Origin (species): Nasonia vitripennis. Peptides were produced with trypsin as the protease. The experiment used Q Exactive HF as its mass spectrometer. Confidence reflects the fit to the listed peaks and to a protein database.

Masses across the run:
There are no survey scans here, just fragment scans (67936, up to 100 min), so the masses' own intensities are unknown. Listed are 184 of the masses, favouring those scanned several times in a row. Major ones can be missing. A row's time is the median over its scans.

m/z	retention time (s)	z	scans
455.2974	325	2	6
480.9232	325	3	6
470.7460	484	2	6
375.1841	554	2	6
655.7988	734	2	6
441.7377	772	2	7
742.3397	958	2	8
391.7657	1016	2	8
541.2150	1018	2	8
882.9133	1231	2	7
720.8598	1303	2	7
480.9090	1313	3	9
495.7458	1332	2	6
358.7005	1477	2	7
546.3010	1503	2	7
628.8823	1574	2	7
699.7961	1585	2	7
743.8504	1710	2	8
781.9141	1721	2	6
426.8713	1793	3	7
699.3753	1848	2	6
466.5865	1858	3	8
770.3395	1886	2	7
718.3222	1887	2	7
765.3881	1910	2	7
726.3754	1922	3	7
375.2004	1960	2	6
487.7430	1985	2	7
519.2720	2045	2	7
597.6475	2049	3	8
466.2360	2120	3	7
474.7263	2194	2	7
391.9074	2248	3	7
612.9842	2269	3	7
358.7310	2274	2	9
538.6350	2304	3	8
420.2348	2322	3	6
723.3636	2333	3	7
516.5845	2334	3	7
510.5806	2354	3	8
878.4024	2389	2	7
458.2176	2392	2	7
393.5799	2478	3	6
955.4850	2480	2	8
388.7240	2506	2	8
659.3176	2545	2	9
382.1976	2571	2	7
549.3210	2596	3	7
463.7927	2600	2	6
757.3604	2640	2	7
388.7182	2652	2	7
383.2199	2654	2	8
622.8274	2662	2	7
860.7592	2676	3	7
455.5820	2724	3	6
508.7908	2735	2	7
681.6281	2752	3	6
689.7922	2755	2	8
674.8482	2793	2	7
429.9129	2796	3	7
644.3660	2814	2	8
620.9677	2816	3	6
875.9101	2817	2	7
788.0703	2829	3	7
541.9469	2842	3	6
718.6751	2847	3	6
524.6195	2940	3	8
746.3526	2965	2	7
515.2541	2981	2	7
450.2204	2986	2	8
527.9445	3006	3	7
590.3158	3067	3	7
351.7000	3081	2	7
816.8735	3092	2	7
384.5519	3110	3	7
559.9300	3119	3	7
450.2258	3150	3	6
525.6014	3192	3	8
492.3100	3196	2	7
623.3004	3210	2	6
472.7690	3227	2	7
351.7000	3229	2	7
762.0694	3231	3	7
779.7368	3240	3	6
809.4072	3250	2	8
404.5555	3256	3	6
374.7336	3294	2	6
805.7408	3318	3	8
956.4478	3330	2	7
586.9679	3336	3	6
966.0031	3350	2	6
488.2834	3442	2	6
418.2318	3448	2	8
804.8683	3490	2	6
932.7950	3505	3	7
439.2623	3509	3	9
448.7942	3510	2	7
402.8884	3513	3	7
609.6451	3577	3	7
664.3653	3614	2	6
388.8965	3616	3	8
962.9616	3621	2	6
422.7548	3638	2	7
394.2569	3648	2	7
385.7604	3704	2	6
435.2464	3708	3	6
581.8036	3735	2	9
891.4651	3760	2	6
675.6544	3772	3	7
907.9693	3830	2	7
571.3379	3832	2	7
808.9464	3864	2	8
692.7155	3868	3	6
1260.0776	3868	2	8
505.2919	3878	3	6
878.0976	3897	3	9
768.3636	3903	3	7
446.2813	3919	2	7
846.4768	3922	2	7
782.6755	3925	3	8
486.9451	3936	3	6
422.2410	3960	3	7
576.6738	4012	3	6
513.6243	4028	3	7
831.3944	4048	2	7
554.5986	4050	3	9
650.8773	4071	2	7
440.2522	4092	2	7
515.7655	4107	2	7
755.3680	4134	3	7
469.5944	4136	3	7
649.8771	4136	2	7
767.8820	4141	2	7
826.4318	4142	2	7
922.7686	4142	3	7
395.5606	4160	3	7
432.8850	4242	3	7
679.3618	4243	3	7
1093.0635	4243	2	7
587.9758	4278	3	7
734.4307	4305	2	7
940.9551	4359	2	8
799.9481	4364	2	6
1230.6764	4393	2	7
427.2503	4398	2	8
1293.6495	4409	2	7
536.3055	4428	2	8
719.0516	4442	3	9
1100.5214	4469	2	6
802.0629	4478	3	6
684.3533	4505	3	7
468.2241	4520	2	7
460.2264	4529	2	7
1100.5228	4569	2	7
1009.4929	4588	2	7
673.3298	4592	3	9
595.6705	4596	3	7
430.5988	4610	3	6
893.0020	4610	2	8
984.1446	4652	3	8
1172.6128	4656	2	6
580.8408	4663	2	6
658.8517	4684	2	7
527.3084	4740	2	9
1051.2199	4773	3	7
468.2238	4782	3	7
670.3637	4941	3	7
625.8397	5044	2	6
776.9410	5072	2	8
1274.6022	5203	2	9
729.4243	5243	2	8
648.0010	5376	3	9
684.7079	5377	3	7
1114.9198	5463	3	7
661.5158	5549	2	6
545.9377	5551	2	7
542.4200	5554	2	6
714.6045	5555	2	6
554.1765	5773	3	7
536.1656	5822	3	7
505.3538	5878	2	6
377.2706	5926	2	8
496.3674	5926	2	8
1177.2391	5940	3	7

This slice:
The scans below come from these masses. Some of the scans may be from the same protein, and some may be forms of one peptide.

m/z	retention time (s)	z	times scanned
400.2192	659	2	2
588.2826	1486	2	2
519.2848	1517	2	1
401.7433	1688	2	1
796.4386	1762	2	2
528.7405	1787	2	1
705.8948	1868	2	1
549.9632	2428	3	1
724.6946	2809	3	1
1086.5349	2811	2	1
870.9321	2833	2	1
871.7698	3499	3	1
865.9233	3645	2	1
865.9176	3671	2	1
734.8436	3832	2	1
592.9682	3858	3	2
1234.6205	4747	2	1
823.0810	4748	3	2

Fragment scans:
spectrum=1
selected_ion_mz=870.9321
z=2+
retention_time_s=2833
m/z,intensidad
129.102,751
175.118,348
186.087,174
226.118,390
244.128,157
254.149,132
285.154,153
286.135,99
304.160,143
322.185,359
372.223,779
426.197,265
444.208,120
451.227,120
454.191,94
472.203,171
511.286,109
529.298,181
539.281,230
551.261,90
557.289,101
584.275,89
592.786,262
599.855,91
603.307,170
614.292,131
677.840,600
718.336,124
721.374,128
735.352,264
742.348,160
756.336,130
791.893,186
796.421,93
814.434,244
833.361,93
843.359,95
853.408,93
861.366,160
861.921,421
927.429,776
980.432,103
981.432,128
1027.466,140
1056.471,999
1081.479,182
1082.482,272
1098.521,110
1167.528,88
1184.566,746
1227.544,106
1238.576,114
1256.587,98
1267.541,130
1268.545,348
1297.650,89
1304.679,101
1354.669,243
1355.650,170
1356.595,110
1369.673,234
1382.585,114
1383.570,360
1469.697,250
Peptide matches: {"GTIDGLKEGQQYEFR": "confident"}
Protein: non-specific serine/threonine protein kinase (A0A7M7T6N7)
Explained peaks:
175.118 y1
186.087 int GQ
254.149 b3-H2O
322.185 y2
426.197 b5-H2O
444.208 b5
451.227 y3
529.298 a6
539.281 b6-H2O
557.289 b6
584.275 y9-NH3(2+)
592.786 y9(2+)
614.292 y4
677.840 y11(2+)
735.352 y12(2+)
742.348 y5
791.893 y13(2+)
796.421 b8-H2O
814.434 b8
861.921 precursor-H2O(2+)
927.429 y7
1056.471 y8
1167.528 y9-NH3
1184.566 y9
1297.650 y10
1354.669 y11
1469.697 y12
Apparently also in the isolation window: LGEHNYELAASALPQK [z=2] - y3 372.223, b7 843.359, b10 1098.521, b12 1256.587, y12 1304.679, b13 1369.673

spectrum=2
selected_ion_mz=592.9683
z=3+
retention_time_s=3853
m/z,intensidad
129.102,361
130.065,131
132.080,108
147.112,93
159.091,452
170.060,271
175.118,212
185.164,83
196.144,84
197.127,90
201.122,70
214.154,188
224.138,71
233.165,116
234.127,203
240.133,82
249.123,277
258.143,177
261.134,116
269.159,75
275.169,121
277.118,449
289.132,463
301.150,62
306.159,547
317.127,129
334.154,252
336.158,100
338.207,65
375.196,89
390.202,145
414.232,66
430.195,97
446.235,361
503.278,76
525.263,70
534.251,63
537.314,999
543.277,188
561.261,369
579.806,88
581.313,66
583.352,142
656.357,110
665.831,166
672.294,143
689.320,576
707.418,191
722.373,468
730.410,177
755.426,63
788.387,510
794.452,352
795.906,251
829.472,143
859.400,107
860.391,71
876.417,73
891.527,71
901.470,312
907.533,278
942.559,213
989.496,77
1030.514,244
Peptide matches: {"WFLGDKEIVQDAAER": "confident"}
Protein: non-specific serine/threonine protein kinase (A0A7M7T6N7)
Explained peaks:
159.091 immonium W
175.118 y1
240.133 int KE-H2O
258.143 int KE
301.150 int GDK
306.159 a2
334.154 b2
336.158 y6-H2O(2+)
375.196 y3
414.232 int LGDK
430.195 int GDKE
446.235 y4
561.261 y5
579.806 y10(2+)
665.831 y12(2+)
672.294 y6-NH3
689.320 y6
722.373 y13(2+)
788.387 y7
795.906 y14(2+)
859.400 b7-NH3
876.417 b7
901.470 y8
989.496 b8
1030.514 y9

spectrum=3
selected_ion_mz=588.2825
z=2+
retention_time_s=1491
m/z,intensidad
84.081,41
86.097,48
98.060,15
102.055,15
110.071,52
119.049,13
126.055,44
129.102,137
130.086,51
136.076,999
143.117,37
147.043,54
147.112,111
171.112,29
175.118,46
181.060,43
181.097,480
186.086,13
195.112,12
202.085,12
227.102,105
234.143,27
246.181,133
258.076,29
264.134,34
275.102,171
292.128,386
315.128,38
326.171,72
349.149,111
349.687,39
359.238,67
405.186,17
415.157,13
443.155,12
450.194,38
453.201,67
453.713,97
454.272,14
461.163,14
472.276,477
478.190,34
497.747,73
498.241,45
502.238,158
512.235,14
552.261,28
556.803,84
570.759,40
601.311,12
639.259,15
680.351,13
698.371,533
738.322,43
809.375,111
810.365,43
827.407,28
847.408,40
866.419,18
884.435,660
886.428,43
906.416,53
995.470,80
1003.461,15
Peptide matches: {"YQGEPEPEVK": "confident"}
Protein: non-specific serine/threonine protein kinase (A0A7M7T6N7)
Explained peaks:
84.081 immonium K-NH3
102.055 immonium E
129.102 y1-H2O
130.086 y1-NH3
136.076 immonium Y
147.112 y1
186.086 int QG
227.102 int EP
246.181 y2
264.134 a2
275.102 b2-NH3
292.128 b2
315.128 int QGE
326.171 int PEV
349.149 b3
349.687 y6(2+)
450.194 a4
461.163 b4-NH3
472.276 y4
478.190 b4
497.747 y9-H2O(2+)
498.241 y9-NH3(2+)
552.261 int PEPEV
601.311 y5
680.351 y6-H2O
698.371 y6
827.407 y7
866.419 y8-H2O
884.435 y8
995.470 y9-NH3

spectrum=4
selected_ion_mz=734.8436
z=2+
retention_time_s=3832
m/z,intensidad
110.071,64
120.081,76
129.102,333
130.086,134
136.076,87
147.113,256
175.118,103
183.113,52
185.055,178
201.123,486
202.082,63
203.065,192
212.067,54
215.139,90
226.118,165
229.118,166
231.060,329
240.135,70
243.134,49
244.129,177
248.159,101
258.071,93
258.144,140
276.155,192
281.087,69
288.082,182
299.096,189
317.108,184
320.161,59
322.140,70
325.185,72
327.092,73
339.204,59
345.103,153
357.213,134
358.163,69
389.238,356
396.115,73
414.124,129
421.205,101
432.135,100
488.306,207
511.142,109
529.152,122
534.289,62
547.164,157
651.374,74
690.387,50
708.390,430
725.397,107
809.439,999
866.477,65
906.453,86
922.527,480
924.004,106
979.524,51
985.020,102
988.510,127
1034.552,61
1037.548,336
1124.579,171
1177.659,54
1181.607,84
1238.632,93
Peptide matches: {"DDGGSDITGYVLEK": "confident"}
Protein: non-specific serine/threonine protein kinase (A0A7M7T6N7)
Explained peaks:
129.102 y1-H2O
130.086 y1-NH3
136.076 immonium Y
147.113 y1
201.123 int DI-CO
202.082 int GGS
203.065 a2
215.139 int IT
229.118 int DI
231.060 b2
243.134 int LE
258.144 y2-H2O
276.155 y2
288.082 b3
317.108 a4
320.161 int GYV
322.140 int TGY
327.092 b4-H2O
345.103 b4
389.238 y3
414.124 b5-H2O
421.205 int TGYV
432.135 b5
488.306 y4
529.152 b6-H2O
547.164 b6
651.374 y5
690.387 y6-H2O
708.390 y6
809.439 y7
922.527 y8
1037.548 y9
1124.579 y10
1181.607 y11
1238.632 y12

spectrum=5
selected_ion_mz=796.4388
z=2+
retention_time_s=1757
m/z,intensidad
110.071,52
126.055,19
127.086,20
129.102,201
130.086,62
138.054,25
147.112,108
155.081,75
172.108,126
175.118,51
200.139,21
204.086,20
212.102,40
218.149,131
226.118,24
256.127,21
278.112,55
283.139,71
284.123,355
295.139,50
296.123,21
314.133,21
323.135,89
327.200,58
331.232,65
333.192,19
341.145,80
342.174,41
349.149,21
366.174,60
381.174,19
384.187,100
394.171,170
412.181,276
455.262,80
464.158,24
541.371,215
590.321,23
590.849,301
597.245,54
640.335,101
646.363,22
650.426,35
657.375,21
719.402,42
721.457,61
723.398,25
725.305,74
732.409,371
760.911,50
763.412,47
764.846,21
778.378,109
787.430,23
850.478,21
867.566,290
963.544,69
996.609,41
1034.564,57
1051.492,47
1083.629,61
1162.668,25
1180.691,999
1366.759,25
Peptide matches: {"AGPGEPSEPTKPIIAK": "confident"}
Protein: non-specific serine/threonine protein kinase (A0A7M7T6N7)
Explained peaks:
127.086 int GP-CO
129.102 y1-H2O
130.086 y1-NH3
147.112 y1
155.081 int GP
200.139 y2-H2O
212.102 int GPG
218.149 y2
226.118 b3
283.139 b4
284.123 int PGE
296.123 int EPS-H2O
314.133 int EPS
327.200 int PTK
331.232 y3
341.145 int GPGE
381.174 int PGEP
384.187 a5
394.171 b5-H2O
412.181 b5
541.371 y5
590.849 y11(2+)
646.363 y12-H2O(2+)
650.426 int PTKPII
725.305 b8
732.409 y14(2+)
760.911 y15(2+)
787.430 precursor-H2O(2+)
867.566 y8
996.609 y9
1051.492 b11
1083.629 y10
1162.668 y11-H2O
1180.691 y11
1366.759 y13

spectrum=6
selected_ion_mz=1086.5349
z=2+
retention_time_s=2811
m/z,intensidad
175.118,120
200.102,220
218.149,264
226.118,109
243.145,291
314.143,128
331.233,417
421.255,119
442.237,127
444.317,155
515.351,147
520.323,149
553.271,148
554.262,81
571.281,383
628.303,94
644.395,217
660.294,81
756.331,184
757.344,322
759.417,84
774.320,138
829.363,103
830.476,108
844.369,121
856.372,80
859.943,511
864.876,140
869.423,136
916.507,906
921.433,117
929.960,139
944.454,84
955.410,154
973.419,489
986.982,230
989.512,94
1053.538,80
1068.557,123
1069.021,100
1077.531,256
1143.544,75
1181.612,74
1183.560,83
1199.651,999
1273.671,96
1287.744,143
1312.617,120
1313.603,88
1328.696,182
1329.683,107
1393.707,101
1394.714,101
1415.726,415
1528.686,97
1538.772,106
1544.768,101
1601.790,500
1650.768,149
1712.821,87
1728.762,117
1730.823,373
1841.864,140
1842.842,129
Peptide matches: {"AQNKEGESEPLETDEAILAK": "confident"}
Protein: non-specific serine/threonine protein kinase (A0A7M7T6N7)
Explained peaks:
200.102 b2
218.149 y2
243.145 int NK
314.143 b3
331.233 y3
442.237 b4
444.317 y4
515.351 y5
553.271 b5-H2O
554.262 b5-NH3
571.281 b5
628.303 b6
644.395 y6
756.331 b14-NH3(2+)
757.344 b7
759.417 y7
829.363 b15(2+)
844.369 b8
856.372 b16-NH3(2+)
864.876 b16(2+)
921.433 b17(2+)
929.960 y17(2+)
955.410 b9-H2O
973.419 b9
986.982 y18(2+)
989.512 y9
1077.531 precursor-H2O(2+)
1183.560 b11
1199.651 y11
1312.617 b12
1328.696 y12
1415.726 y13
1528.686 b14
1544.768 y14
1601.790 y15
1712.821 y16-H2O
1728.762 b16
1730.823 y16
1841.864 b17

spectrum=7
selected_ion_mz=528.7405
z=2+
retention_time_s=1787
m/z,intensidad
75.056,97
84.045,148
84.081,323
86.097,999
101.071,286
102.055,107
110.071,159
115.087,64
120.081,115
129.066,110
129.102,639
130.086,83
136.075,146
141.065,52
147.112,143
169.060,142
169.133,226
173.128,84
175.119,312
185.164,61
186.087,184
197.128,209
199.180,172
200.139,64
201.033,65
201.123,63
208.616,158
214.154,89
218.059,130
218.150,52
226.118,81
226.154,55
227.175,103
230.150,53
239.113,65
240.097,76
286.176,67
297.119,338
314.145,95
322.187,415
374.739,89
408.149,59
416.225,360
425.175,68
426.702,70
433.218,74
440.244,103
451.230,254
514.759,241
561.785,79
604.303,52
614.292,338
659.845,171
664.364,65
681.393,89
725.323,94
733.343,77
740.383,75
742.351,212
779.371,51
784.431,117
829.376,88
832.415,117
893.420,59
Compared with scan 1, the neutral mass is about 684.38 Da lighter. Recurring here: that scan's y1, y2, y3, y4 and y5.
Peptide matches: {"EGQQYEFR": "confident"}
Protein: non-specific serine/threonine protein kinase (A0A7M7T6N7)
Explained peaks:
84.045 immonium E-H2O
101.071 immonium Q
102.055 a1
120.081 immonium F
136.075 immonium Y
169.060 b2-H2O
175.119 y1
297.119 b3-H2O
314.145 int GQQ
322.187 y2
425.175 b4-H2O
426.702 y6-H2O(2+)
433.218 y3-H2O
451.230 y3
614.292 y4
725.323 y5-NH3
742.351 y5

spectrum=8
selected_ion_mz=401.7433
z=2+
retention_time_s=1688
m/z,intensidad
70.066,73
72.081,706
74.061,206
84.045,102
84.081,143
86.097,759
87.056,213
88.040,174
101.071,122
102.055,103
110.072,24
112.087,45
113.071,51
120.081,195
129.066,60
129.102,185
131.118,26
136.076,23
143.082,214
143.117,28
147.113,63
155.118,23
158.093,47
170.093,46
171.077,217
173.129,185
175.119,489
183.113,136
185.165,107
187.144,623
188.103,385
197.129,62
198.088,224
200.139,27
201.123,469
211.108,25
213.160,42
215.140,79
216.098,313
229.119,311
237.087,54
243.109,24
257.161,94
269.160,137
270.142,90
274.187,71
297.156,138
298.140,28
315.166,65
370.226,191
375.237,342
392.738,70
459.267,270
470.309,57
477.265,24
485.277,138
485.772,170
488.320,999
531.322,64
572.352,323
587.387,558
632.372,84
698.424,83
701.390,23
Peptide matches: {"NTVLTVR": "confident"}
Protein: non-specific serine/threonine protein kinase (A0A7M7T6N7)
Explained peaks:
72.081 immonium V
74.061 immonium T
86.097 immonium L/I
87.056 a1
112.087 immonium R-NH3
158.093 y1-NH3
173.129 int TV-CO
175.119 y1
183.113 int TV-H2O
185.165 int VL-CO
187.144 int LT-CO
188.103 a2
197.129 int LT-H2O
198.088 b2-H2O
201.123 int TV
213.160 int VL
215.140 int LT
216.098 b2
257.161 y2-NH3
274.187 y2
297.156 b3-H2O
298.140 b3-NH3
315.166 b3
375.237 y3
392.738 precursor-H2O(2+)
470.309 y4-H2O
488.320 y4
587.387 y5

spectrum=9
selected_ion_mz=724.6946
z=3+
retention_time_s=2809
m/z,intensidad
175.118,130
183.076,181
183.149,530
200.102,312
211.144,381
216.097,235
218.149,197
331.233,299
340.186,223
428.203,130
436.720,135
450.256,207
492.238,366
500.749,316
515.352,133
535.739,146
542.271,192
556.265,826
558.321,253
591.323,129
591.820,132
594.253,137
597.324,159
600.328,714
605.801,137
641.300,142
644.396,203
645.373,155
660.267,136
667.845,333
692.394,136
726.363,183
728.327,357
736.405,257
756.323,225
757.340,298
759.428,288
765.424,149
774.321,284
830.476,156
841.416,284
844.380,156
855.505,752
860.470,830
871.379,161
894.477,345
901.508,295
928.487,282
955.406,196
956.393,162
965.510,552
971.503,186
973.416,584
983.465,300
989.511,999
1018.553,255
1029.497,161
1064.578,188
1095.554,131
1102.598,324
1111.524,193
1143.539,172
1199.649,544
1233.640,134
The same neutral mass as scan 6, in a different charge state and at about the same time. Shared peaks include scan 6's b9, y2, y3, y5, y6, y7, y9 and y11.
Peptide matches: {"AQNKEGESEPLETDEAILAK": "confident"}
Protein: non-specific serine/threonine protein kinase (A0A7M7T6N7)
Explained peaks:
183.076 b2-NH3
183.149 int PL-CO
200.102 b2
211.144 int PL
218.149 y2
331.233 y3
340.186 int EPL
515.352 y5
535.739 b10(2+)
591.323 y11-H2O(2+)
591.820 y11-NH3(2+)
600.328 y11(2+)
644.396 y6
756.323 b14-NH3(2+)
757.340 b7
759.428 y7
844.380 b8
860.470 y8
955.406 b9-H2O
956.393 b9-NH3
971.503 y9-H2O
973.416 b9
989.511 y9
1102.598 y10
1199.649 y11

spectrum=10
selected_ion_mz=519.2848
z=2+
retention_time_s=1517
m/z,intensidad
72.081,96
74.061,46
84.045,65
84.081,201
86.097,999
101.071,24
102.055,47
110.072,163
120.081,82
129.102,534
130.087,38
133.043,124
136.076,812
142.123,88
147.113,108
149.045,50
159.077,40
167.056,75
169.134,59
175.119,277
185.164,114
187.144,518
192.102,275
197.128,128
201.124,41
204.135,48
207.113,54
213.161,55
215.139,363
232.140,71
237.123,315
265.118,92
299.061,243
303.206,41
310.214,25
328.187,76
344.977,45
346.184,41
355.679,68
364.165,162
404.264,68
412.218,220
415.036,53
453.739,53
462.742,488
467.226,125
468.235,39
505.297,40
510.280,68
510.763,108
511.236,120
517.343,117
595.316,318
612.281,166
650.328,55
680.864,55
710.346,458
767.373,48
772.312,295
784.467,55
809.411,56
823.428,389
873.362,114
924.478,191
Peptide matches: {"ITIDKYER": "confident"}
Protein: non-specific serine/threonine protein kinase (A0A7M7T6N7)
Explained peaks:
74.061 immonium T
84.045 immonium E-H2O
84.081 immonium K-NH3
86.097 immonium L/I
102.055 immonium E
136.076 immonium Y
175.119 y1
187.144 a2
197.128 b2-H2O
215.139 b2
310.214 b3-H2O
355.679 y5(2+)
412.218 y6(2+)
453.739 y7-H2O(2+)
462.742 y7(2+)
467.226 y3
510.280 precursor-H2O(2+)
595.316 y4
710.346 y5
823.428 y6
924.478 y7
Apparently also in the isolation window: YTC(+57.02)TFC(+57.02)GK [z=2] - y1 147.113, y2 204.135, b2 265.118, y3 364.165, y4 511.236, y5 612.281, y6 772.312, y7 873.362

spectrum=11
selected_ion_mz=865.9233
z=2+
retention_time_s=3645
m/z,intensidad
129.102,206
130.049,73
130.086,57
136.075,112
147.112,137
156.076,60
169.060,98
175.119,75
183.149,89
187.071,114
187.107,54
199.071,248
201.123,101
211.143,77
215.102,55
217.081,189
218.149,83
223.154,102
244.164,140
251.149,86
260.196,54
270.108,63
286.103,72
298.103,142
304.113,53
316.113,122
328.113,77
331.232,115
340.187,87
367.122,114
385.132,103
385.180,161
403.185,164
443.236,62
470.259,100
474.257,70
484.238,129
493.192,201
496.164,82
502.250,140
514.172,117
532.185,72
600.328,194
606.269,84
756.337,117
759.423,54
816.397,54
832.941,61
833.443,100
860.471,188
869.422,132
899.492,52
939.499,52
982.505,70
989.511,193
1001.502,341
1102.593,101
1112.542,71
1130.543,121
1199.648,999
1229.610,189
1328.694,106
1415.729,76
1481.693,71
Compared with scan 6, the neutral mass is about 441.22 Da lighter. Recurring here: that scan's y2, y3, y7, y9, y11, y12 and y13. Shifted by that mass: that scan's b7 to 316.113 (b3 here), b9 to 532.185 (b5 here).
Peptide matches: {"EGESEPLETDEAILAK": "confident"}
Protein: non-specific serine/threonine protein kinase (A0A7M7T6N7)
Explained peaks:
129.102 y1-H2O
130.086 y1-NH3
147.112 y1
169.060 b2-H2O
183.149 int PL-CO
187.071 b2
199.071 int ES-H2O
201.123 y2-NH3
211.143 int PL
217.081 int ES
218.149 y2
298.103 b3-H2O
316.113 b3
331.232 y3
340.187 int EPL
385.132 b4-H2O
514.172 b5-H2O
532.185 b5
600.328 y11(2+)
759.423 y7
860.471 y8
989.511 y9
1102.593 y10
1199.648 y11
1328.694 y12
1415.729 y13

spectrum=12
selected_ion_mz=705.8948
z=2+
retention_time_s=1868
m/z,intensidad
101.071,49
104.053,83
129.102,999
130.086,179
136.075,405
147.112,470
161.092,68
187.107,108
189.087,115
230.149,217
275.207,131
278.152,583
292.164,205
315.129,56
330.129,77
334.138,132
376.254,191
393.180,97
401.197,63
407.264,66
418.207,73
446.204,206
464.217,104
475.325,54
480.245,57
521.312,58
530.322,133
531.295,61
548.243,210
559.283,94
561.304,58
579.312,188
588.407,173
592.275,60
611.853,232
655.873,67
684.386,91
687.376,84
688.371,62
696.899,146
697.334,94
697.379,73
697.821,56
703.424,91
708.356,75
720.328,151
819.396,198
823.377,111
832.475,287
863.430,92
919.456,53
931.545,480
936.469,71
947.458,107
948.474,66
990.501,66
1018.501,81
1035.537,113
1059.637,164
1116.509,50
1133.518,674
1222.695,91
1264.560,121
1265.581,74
Peptide matches: {"TSYKVEDLVTKK": "confident"}
Protein: non-specific serine/threonine protein kinase (A0A7M7T6N7)
Explained peaks:
129.102 y1-H2O
130.086 y1-NH3
136.075 immonium Y
147.112 y1
161.092 a2
189.087 b2
230.149 int TK
275.207 y2
292.164 int YK
334.138 b3-H2O
376.254 y3
475.325 y4
480.245 b4
521.312 y9-H2O(2+)
530.322 y9(2+)
561.304 b5-H2O
579.312 b5
588.407 y5
611.853 y10(2+)
697.379 precursor-NH3(2+)
703.424 y6
708.356 b6
823.377 b7
832.475 y7
931.545 y8
936.469 b8
1018.501 b9-NH3
1035.537 b9
1059.637 y9
1222.695 y10
Apparently also in the isolation window: RFEDATVQADMK [z=2] - y2 278.152, y3 393.180, y4 464.217, b4 548.243, y5 592.275, b6 720.328, b7 819.396, y8 863.430, b8 947.458, b10 1133.518, b11 1264.560

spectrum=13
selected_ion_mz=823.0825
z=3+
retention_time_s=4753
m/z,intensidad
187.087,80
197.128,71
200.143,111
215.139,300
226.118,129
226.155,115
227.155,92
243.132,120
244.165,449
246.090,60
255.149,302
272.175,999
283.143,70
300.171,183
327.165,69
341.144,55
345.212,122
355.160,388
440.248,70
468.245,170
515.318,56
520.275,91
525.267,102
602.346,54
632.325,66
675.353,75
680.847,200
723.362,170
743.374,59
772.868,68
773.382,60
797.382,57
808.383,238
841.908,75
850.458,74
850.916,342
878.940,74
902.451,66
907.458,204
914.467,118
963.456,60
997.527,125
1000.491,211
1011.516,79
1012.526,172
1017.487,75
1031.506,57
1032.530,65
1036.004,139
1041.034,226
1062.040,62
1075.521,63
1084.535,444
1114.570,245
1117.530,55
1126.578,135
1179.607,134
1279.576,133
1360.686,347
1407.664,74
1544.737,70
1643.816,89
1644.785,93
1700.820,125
Peptide matches: {"WIPAGEIGPGEPHEFTFSGLTPK": "confident"}
Protein: non-specific serine/threonine protein kinase (A0A7M7T6N7)
Explained peaks:
197.128 int LT-H2O
215.139 int LT
226.118 int PAG
226.155 y2-H2O
243.132 int EI
244.165 y2
272.175 a2
300.171 b2
341.144 int GPGE
345.212 y3
355.160 int PAGE
468.245 int PAGEI
515.318 y5
525.267 int PAGEIG
602.346 y6
632.325 y11(2+)
680.847 y12(2+)
723.362 y21(3+)
841.908 y16-H2O(2+)
850.458 y8
850.916 y16(2+)
907.458 y17(2+)
963.456 y18-NH3(2+)
997.527 y9
1000.491 y19(2+)
1036.004 y20(2+)
1075.521 y21-H2O(2+)
1084.535 y21(2+)
1126.578 y10
1360.686 y12
1643.816 y15
1700.820 y16

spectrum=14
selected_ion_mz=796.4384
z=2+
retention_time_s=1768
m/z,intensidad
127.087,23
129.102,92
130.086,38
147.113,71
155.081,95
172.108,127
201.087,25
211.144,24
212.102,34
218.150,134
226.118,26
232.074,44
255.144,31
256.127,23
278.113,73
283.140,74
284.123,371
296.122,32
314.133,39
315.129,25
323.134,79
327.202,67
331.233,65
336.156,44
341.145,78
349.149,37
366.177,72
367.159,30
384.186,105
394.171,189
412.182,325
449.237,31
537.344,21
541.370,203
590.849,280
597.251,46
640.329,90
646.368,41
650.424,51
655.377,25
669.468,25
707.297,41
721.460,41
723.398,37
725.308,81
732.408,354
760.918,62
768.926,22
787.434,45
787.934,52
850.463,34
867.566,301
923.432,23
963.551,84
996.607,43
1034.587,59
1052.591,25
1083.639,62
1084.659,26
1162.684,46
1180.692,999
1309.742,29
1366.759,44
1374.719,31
The same precursor as scan 5 and at about the same time. The peaks in common include that scan's y8, y9, y10, y11, y11(2+), y13, y14(2+) and y15(2+).
Peptide matches: {"AGPGEPSEPTKPIIAK": "confident"}
Protein: non-specific serine/threonine protein kinase (A0A7M7T6N7)
Explained peaks:
127.087 int GP-CO
129.102 y1-H2O
130.086 y1-NH3
147.113 y1
155.081 int GP
211.144 int PI
212.102 int GPG
218.150 y2
226.118 b3
255.144 a4
283.140 b4
284.123 int PGE
296.122 int EPS-H2O
314.133 int EPS
327.202 int PTK
331.233 y3
341.145 int GPGE
384.186 a5
394.171 b5-H2O
412.182 b5
541.370 y5
590.849 y11(2+)
597.251 int PGEPSE
640.329 int PSEPTK
646.368 y12-H2O(2+)
650.424 int PTKPII
655.377 y12(2+)
669.468 y6
707.297 b8-H2O
725.308 b8
732.408 y14(2+)
760.918 y15(2+)
787.434 precursor-H2O(2+)
787.934 precursor-H2O(2+) 13C
867.566 y8
996.607 y9
1083.639 y10
1162.684 y11-H2O
1180.692 y11
1309.742 y12
1366.759 y13
1374.719 b14

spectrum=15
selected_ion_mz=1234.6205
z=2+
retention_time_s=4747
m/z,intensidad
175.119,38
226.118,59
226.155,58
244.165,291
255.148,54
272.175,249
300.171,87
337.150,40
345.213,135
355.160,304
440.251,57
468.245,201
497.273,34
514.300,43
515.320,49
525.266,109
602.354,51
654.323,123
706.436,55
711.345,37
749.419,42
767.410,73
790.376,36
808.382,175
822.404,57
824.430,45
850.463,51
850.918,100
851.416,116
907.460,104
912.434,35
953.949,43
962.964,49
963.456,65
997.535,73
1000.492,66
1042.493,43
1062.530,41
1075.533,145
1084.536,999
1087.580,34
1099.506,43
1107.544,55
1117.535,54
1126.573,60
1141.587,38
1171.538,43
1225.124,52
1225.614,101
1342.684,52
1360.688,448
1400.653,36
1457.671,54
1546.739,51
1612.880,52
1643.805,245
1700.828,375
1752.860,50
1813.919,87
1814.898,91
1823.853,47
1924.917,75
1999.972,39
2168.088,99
Peptide matches: {"WIPAGEIGPGEPHEFTFSGLTPK with an M+1 precursor": "confident"}
Protein: non-specific serine/threonine protein kinase (A0A7M7T6N7)
Explained peaks:
226.118 int PAG
226.155 y2-H2O
244.165 y2
272.175 a2
300.171 b2
345.213 y3
355.160 int PAGE
468.245 int PAGEI
515.320 y5
525.266 int PAGEIG
602.354 y6
654.323 b6
749.419 y7
767.410 b7
822.404 y15(2+)
824.430 b8
850.463 y8
850.918 y16(2+)
851.416 y16(2+) 13C
907.460 y17(2+)
997.535 y9
1000.492 y19(2+)
1075.533 y21-H2O(2+)
1084.536 y21(2+)
1107.544 b11
1126.573 y10
1225.124 precursor-H2O(2+)
1225.614 precursor-NH3(2+)
1342.684 y12-H2O
1360.688 y12
1546.739 y14
1643.805 y15
1700.828 y16
1813.919 y17
1999.972 y19

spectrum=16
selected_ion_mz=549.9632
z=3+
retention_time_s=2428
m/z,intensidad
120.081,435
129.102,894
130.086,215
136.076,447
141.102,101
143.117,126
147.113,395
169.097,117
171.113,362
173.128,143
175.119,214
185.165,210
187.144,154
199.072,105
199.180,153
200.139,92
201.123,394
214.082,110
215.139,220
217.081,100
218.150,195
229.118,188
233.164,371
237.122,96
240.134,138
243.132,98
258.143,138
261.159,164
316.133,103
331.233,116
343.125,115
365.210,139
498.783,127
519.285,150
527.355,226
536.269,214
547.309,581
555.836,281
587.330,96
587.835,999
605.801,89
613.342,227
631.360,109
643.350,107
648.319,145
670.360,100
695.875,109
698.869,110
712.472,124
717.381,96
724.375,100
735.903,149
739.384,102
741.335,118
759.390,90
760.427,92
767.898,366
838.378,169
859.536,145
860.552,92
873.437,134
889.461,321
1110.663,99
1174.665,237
Peptide matches: {"IGSSEPAM(+15.99)FGKPVLAK": "confident"}
Protein: non-specific serine/threonine protein kinase (A0A7M7T6N7)
Explained peaks:
120.081 immonium F
129.102 y1-H2O
130.086 y1-NH3
143.117 a2
147.113 y1
171.113 b2
200.139 y2-H2O
201.123 y2-NH3
218.150 y2
240.134 b3-H2O
258.143 b3
316.133 int PAM(+15.99)
331.233 y3
527.355 y5
555.836 y11-CH4SO(2+)
587.835 y11(2+)
643.350 y12-H2O(2+)
648.319 int PAM(+15.99)FGK
695.875 y13(2+)
712.472 y7
735.903 y15-CH4SO(2+)
739.384 y14(2+)
759.390 y15-NH3(2+)
767.898 y15(2+)
859.536 y8
1110.663 y11-CH4SO
1174.665 y11

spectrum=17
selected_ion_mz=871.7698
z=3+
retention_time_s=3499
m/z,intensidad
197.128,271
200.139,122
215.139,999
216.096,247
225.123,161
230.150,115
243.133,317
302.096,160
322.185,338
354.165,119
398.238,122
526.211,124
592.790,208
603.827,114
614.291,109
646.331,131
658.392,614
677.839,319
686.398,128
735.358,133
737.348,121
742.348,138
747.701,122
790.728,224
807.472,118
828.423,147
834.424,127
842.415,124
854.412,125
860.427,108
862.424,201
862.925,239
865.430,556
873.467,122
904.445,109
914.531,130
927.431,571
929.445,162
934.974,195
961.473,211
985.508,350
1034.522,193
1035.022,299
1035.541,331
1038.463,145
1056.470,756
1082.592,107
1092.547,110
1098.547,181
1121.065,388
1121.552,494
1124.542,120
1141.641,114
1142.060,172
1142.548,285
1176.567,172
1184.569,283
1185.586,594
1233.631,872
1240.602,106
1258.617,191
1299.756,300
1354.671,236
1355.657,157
Peptide matches: {"EIEGDVTKGTIDGLKEGQQYEFR with an M+1 precursor": "confident"}
Protein: non-specific serine/threonine protein kinase (A0A7M7T6N7)
Explained peaks:
215.139 a2
225.123 b2-H2O
230.150 int TK
243.133 b2
302.096 int EGD
322.185 y2
354.165 b3-H2O
526.211 b5-H2O
592.790 y9(2+)
614.291 y4
677.839 y11(2+)
735.358 y12(2+)
742.348 y5
834.424 b16-H2O(2+)
842.415 y14(2+)
854.412 b8-H2O
862.424 y15-NH3(2+)
862.925 b17-H2O(2+)
865.430 precursor-H2O(3+)
927.431 y7
929.445 b9
934.974 y16(2+)
985.508 y17(2+)
1035.022 y18(2+)
1038.463 y8-H2O
1056.470 y8
1092.547 y19(2+)
1121.065 y20(2+)
1176.567 y21-H2O(2+)
1184.569 y9
1185.586 y21(2+)
1240.602 b12-H2O
1258.617 b12
1354.671 y11

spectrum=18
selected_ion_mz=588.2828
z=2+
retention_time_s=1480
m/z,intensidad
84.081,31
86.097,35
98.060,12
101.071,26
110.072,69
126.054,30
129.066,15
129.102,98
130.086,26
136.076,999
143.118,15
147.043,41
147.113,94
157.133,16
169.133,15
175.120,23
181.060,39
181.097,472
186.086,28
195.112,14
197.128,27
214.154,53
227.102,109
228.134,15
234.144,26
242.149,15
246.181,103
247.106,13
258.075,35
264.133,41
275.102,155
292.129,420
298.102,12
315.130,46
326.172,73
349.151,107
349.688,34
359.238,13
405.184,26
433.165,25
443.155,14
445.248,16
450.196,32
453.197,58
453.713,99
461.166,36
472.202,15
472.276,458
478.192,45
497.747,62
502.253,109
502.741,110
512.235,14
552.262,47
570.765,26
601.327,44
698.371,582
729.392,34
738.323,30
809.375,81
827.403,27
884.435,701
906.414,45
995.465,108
The same precursor as scan 3 and at about the same time. Shared peaks include that scan's b3, b4, y1, y2, y4, y6, y6(2+) and y8.
Peptide matches: {"YQGEPEPEVK": "confident"}
Protein: non-specific serine/threonine protein kinase (A0A7M7T6N7)
Explained peaks:
84.081 immonium K-NH3
101.071 immonium Q
129.102 y1-H2O
130.086 y1-NH3
136.076 immonium Y
147.113 y1
186.086 int QG
227.102 int EP
246.181 y2
264.133 a2
275.102 b2-NH3
292.129 b2
315.130 int QGE
326.172 int PEV
349.151 b3
349.688 y6(2+)
450.196 a4
453.197 int EPEP
461.166 b4-NH3
472.276 y4
478.192 b4
497.747 y9-H2O(2+)
552.262 int PEPEV
698.371 y6
884.435 y8
995.465 y9-NH3

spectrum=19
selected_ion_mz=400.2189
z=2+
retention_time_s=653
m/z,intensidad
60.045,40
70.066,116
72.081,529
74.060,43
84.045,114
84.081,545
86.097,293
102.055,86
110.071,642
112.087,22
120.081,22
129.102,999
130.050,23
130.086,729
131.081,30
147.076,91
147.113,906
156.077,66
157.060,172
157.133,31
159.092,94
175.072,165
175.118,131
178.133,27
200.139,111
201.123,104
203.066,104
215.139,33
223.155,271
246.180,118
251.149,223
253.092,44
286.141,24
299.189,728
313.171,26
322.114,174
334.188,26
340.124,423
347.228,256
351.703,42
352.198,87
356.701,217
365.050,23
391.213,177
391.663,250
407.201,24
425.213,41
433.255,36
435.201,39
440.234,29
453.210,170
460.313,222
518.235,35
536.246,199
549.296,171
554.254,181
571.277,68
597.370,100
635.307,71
Peptide matches: {"SDHITVK": "confident"}
Protein: non-specific serine/threonine protein kinase (A0A7M7T6N7)
Explained peaks:
60.045 a1
72.081 immonium V
74.060 immonium T
84.081 immonium K-NH3
86.097 immonium L/I
110.071 immonium H
129.102 y1-H2O
130.086 y1-NH3
147.113 y1
175.072 a2
201.123 int TV
203.066 b2
215.139 int IT
223.155 int HI-CO
246.180 y2
251.149 int HI
253.092 int DH
299.189 y5(2+)
322.114 b3-H2O
334.188 int HIT-H2O
340.124 b3
347.228 y3
352.198 int HIT
356.701 y6(2+)
391.213 precursor-H2O(2+)
425.213 a4
435.201 b4-H2O
453.210 b4
460.313 y4
536.246 b5-H2O
554.254 b5
597.370 y5
635.307 b6-H2O

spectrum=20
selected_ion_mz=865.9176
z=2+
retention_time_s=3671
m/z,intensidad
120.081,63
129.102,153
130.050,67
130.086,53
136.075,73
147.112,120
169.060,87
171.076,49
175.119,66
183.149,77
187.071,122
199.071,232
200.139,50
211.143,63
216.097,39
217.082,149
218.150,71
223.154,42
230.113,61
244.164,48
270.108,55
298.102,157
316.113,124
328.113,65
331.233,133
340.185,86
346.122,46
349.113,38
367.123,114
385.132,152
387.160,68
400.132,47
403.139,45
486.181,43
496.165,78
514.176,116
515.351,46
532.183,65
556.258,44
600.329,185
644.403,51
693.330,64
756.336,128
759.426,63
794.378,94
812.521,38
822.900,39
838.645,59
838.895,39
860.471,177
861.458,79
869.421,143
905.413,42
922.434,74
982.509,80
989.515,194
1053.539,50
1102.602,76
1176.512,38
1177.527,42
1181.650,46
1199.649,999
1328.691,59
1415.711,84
Same precursor as scan 11 and at about the same time. Shared peaks include that scan's y7, y8, y9, y10, y11, y11(2+), y12 and y13.
Peptide matches: {"EGESEPLETDEAILAK": "confident"}
Protein: non-specific serine/threonine protein kinase (A0A7M7T6N7)
Explained peaks:
129.102 y1-H2O
130.086 y1-NH3
147.112 y1
169.060 b2-H2O
183.149 int PL-CO
187.071 b2
199.071 int ES-H2O
200.139 y2-H2O
211.143 int PL
217.082 int ES
218.150 y2
298.102 b3-H2O
316.113 b3
328.113 int ESE-H2O
331.233 y3
340.185 int EPL
346.122 int ESE
385.132 b4-H2O
514.176 b5-H2O
515.351 y5
532.183 b5
556.258 int PLETD
600.329 y11(2+)
644.403 y6
759.426 y7
860.471 y8
989.515 y9
1102.602 y10
1199.649 y11
1328.691 y12
1415.711 y13

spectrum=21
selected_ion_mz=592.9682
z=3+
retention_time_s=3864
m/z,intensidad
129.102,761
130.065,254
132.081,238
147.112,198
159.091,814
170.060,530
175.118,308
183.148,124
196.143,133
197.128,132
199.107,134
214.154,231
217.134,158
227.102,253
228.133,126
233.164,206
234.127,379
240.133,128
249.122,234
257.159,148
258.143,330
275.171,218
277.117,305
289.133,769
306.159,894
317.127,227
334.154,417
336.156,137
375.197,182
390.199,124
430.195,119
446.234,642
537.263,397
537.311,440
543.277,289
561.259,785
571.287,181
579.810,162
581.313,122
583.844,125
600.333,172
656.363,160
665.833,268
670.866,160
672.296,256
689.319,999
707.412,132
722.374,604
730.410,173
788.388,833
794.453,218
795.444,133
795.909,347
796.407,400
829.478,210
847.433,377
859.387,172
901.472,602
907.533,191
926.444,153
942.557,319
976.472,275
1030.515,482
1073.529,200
The same precursor as scan 2 and at about the same time. The peaks in common include scan 2's y6, y7, y8, y9, y10(2+), y12(2+), y13(2+) and y14(2+).
Peptide matches: {"WFLGDKEIVQDAAER": "confident"}
Protein: non-specific serine/threonine protein kinase (A0A7M7T6N7)
Explained peaks:
159.091 immonium W
175.118 y1
228.133 int VQ
240.133 int KE-H2O
258.143 int KE
306.159 a2
334.154 b2
336.156 y6-H2O(2+)
375.197 y3
430.195 int GDKE
446.234 y4
561.259 y5
579.810 y10(2+)
665.833 y12(2+)
672.296 y6-NH3
689.319 y6
722.374 y13(2+)
788.388 y7
795.909 y14(2+)
796.407 y14(2+) 13C
901.472 y8
1030.515 y9

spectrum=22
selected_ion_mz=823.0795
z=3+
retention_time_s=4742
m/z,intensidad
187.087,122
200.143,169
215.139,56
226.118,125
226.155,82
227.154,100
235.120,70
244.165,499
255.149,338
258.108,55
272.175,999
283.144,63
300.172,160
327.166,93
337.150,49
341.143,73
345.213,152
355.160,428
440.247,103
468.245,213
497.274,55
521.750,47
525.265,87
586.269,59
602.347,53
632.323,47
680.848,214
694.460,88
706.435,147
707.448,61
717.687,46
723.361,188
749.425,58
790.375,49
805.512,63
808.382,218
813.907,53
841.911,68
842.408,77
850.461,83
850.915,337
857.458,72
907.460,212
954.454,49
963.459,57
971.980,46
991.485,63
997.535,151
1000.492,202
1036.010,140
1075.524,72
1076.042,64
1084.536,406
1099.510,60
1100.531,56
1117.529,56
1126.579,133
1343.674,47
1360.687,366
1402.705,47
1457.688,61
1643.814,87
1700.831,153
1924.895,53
Same precursor as scan 13 and at about the same time. The peaks in common include scan 13's y15, y16, y16(2+), y17(2+), y19(2+), y20(2+), y21(2+) and y21(3+).
Peptide matches: {"WIPAGEIGPGEPHEFTFSGLTPK": "confident"}
Protein: non-specific serine/threonine protein kinase (A0A7M7T6N7)
Explained peaks:
215.139 int LT
226.118 int PAG
226.155 y2-H2O
235.120 int PH
244.165 y2
258.108 int AGE
272.175 a2
300.172 b2
341.143 int GPGE
345.213 y3
355.160 int PAGE
468.245 int PAGEI
525.265 int PAGEIG
602.347 y6
632.323 y11(2+)
680.848 y12(2+)
723.361 y21(3+)
749.425 y7
841.911 y16-H2O(2+)
842.408 y16-NH3(2+)
850.461 y8
850.915 y16(2+)
907.460 y17(2+)
963.459 y18-NH3(2+)
971.980 y18(2+)
991.485 y19-H2O(2+)
997.535 y9
1000.492 y19(2+)
1036.010 y20(2+)
1075.524 y21-H2O(2+)
1084.536 y21(2+)
1126.579 y10
1343.674 y12-NH3
1360.687 y12
1643.814 y15
1700.831 y16

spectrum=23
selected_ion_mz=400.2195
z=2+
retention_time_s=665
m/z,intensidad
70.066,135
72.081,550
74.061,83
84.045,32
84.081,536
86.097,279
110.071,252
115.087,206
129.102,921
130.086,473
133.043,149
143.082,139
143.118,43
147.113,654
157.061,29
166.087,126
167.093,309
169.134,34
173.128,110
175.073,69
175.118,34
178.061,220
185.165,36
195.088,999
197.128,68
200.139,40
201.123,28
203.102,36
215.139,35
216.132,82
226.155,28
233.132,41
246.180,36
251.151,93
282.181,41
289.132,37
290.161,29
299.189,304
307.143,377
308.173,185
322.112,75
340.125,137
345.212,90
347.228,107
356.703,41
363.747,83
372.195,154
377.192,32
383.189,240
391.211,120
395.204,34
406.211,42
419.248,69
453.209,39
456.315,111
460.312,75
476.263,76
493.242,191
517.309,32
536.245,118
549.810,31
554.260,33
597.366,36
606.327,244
The same precursor as scan 19 and at about the same time. Shared peaks include scan 19's b5, y1, y2, y3, y4, y5, y5(2+) and y6(2+).
Peptide matches: {"SDHITVK": "confident"}
Protein: non-specific serine/threonine protein kinase (A0A7M7T6N7)
Explained peaks:
72.081 immonium V
74.061 immonium T
84.081 immonium K-NH3
86.097 immonium L/I
110.071 immonium H
129.102 y1-H2O
130.086 y1-NH3
147.113 y1
175.073 a2
246.180 y2
299.189 y5(2+)
322.112 b3-H2O
340.125 b3
347.228 y3
356.703 y6(2+)
391.211 precursor-H2O(2+)
453.209 b4
460.312 y4
536.245 b5-H2O
554.260 b5
597.366 y5
Apparently also in the isolation window: GHLSVC(+57.02)K [z=2] - b2 195.088, y2 307.143, b3 308.173, b4 395.204, y3 406.211, y4 493.242, y5 606.327

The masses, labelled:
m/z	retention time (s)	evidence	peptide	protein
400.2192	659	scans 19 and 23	SDHITVK	non-specific serine/threonine protein kinase (A0A7M7T6N7)
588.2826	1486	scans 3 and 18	YQGEPEPEVK	non-specific serine/threonine protein kinase (A0A7M7T6N7)
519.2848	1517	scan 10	ITIDKYER	non-specific serine/threonine protein kinase (A0A7M7T6N7)
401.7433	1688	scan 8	NTVLTVR	non-specific serine/threonine protein kinase (A0A7M7T6N7)
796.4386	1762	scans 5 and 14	AGPGEPSEPTKPIIAK	non-specific serine/threonine protein kinase (A0A7M7T6N7)
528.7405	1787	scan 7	EGQQYEFR	non-specific serine/threonine protein kinase (A0A7M7T6N7)
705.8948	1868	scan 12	TSYKVEDLVTKK	non-specific serine/threonine protein kinase (A0A7M7T6N7)
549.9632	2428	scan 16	IGSSEPAM(+15.99)FGKPVLAK	non-specific serine/threonine protein kinase (A0A7M7T6N7)
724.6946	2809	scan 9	AQNKEGESEPLETDEAILAK	non-specific serine/threonine protein kinase (A0A7M7T6N7)
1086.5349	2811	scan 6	AQNKEGESEPLETDEAILAK	non-specific serine/threonine protein kinase (A0A7M7T6N7)
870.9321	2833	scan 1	GTIDGLKEGQQYEFR	non-specific serine/threonine protein kinase (A0A7M7T6N7)
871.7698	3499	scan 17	EIEGDVTKGTIDGLKEGQQYEFR with an M+1 precursor	non-specific serine/threonine protein kinase (A0A7M7T6N7)
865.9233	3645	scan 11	EGESEPLETDEAILAK	non-specific serine/threonine protein kinase (A0A7M7T6N7)
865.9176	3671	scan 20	EGESEPLETDEAILAK	non-specific serine/threonine protein kinase (A0A7M7T6N7)
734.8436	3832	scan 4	DDGGSDITGYVLEK	non-specific serine/threonine protein kinase (A0A7M7T6N7)
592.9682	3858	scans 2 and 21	WFLGDKEIVQDAAER	non-specific serine/threonine protein kinase (A0A7M7T6N7)
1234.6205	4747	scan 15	WIPAGEIGPGEPHEFTFSGLTPK with an M+1 precursor	non-specific serine/threonine protein kinase (A0A7M7T6N7)
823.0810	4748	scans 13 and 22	WIPAGEIGPGEPHEFTFSGLTPK	non-specific serine/threonine protein kinase (A0A7M7T6N7)

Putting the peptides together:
- Scans 1, 2, 3, 4, 5, 6, 7, 8, 9, 10, 11, 12, 13, 14, 15, 16, 17, 18, 19, 20, 21, 22 and 23: 15 peptides of non-specific serine/threonine protein kinase (A0A7M7T6N7). These scans cover residues 2618-2629, 2641-2656, 2713-2735, 2742-2757, 2787-2826, 2873-2879, 2885-2898, 2906-2928 and 2937-2956 of its 9453 residues.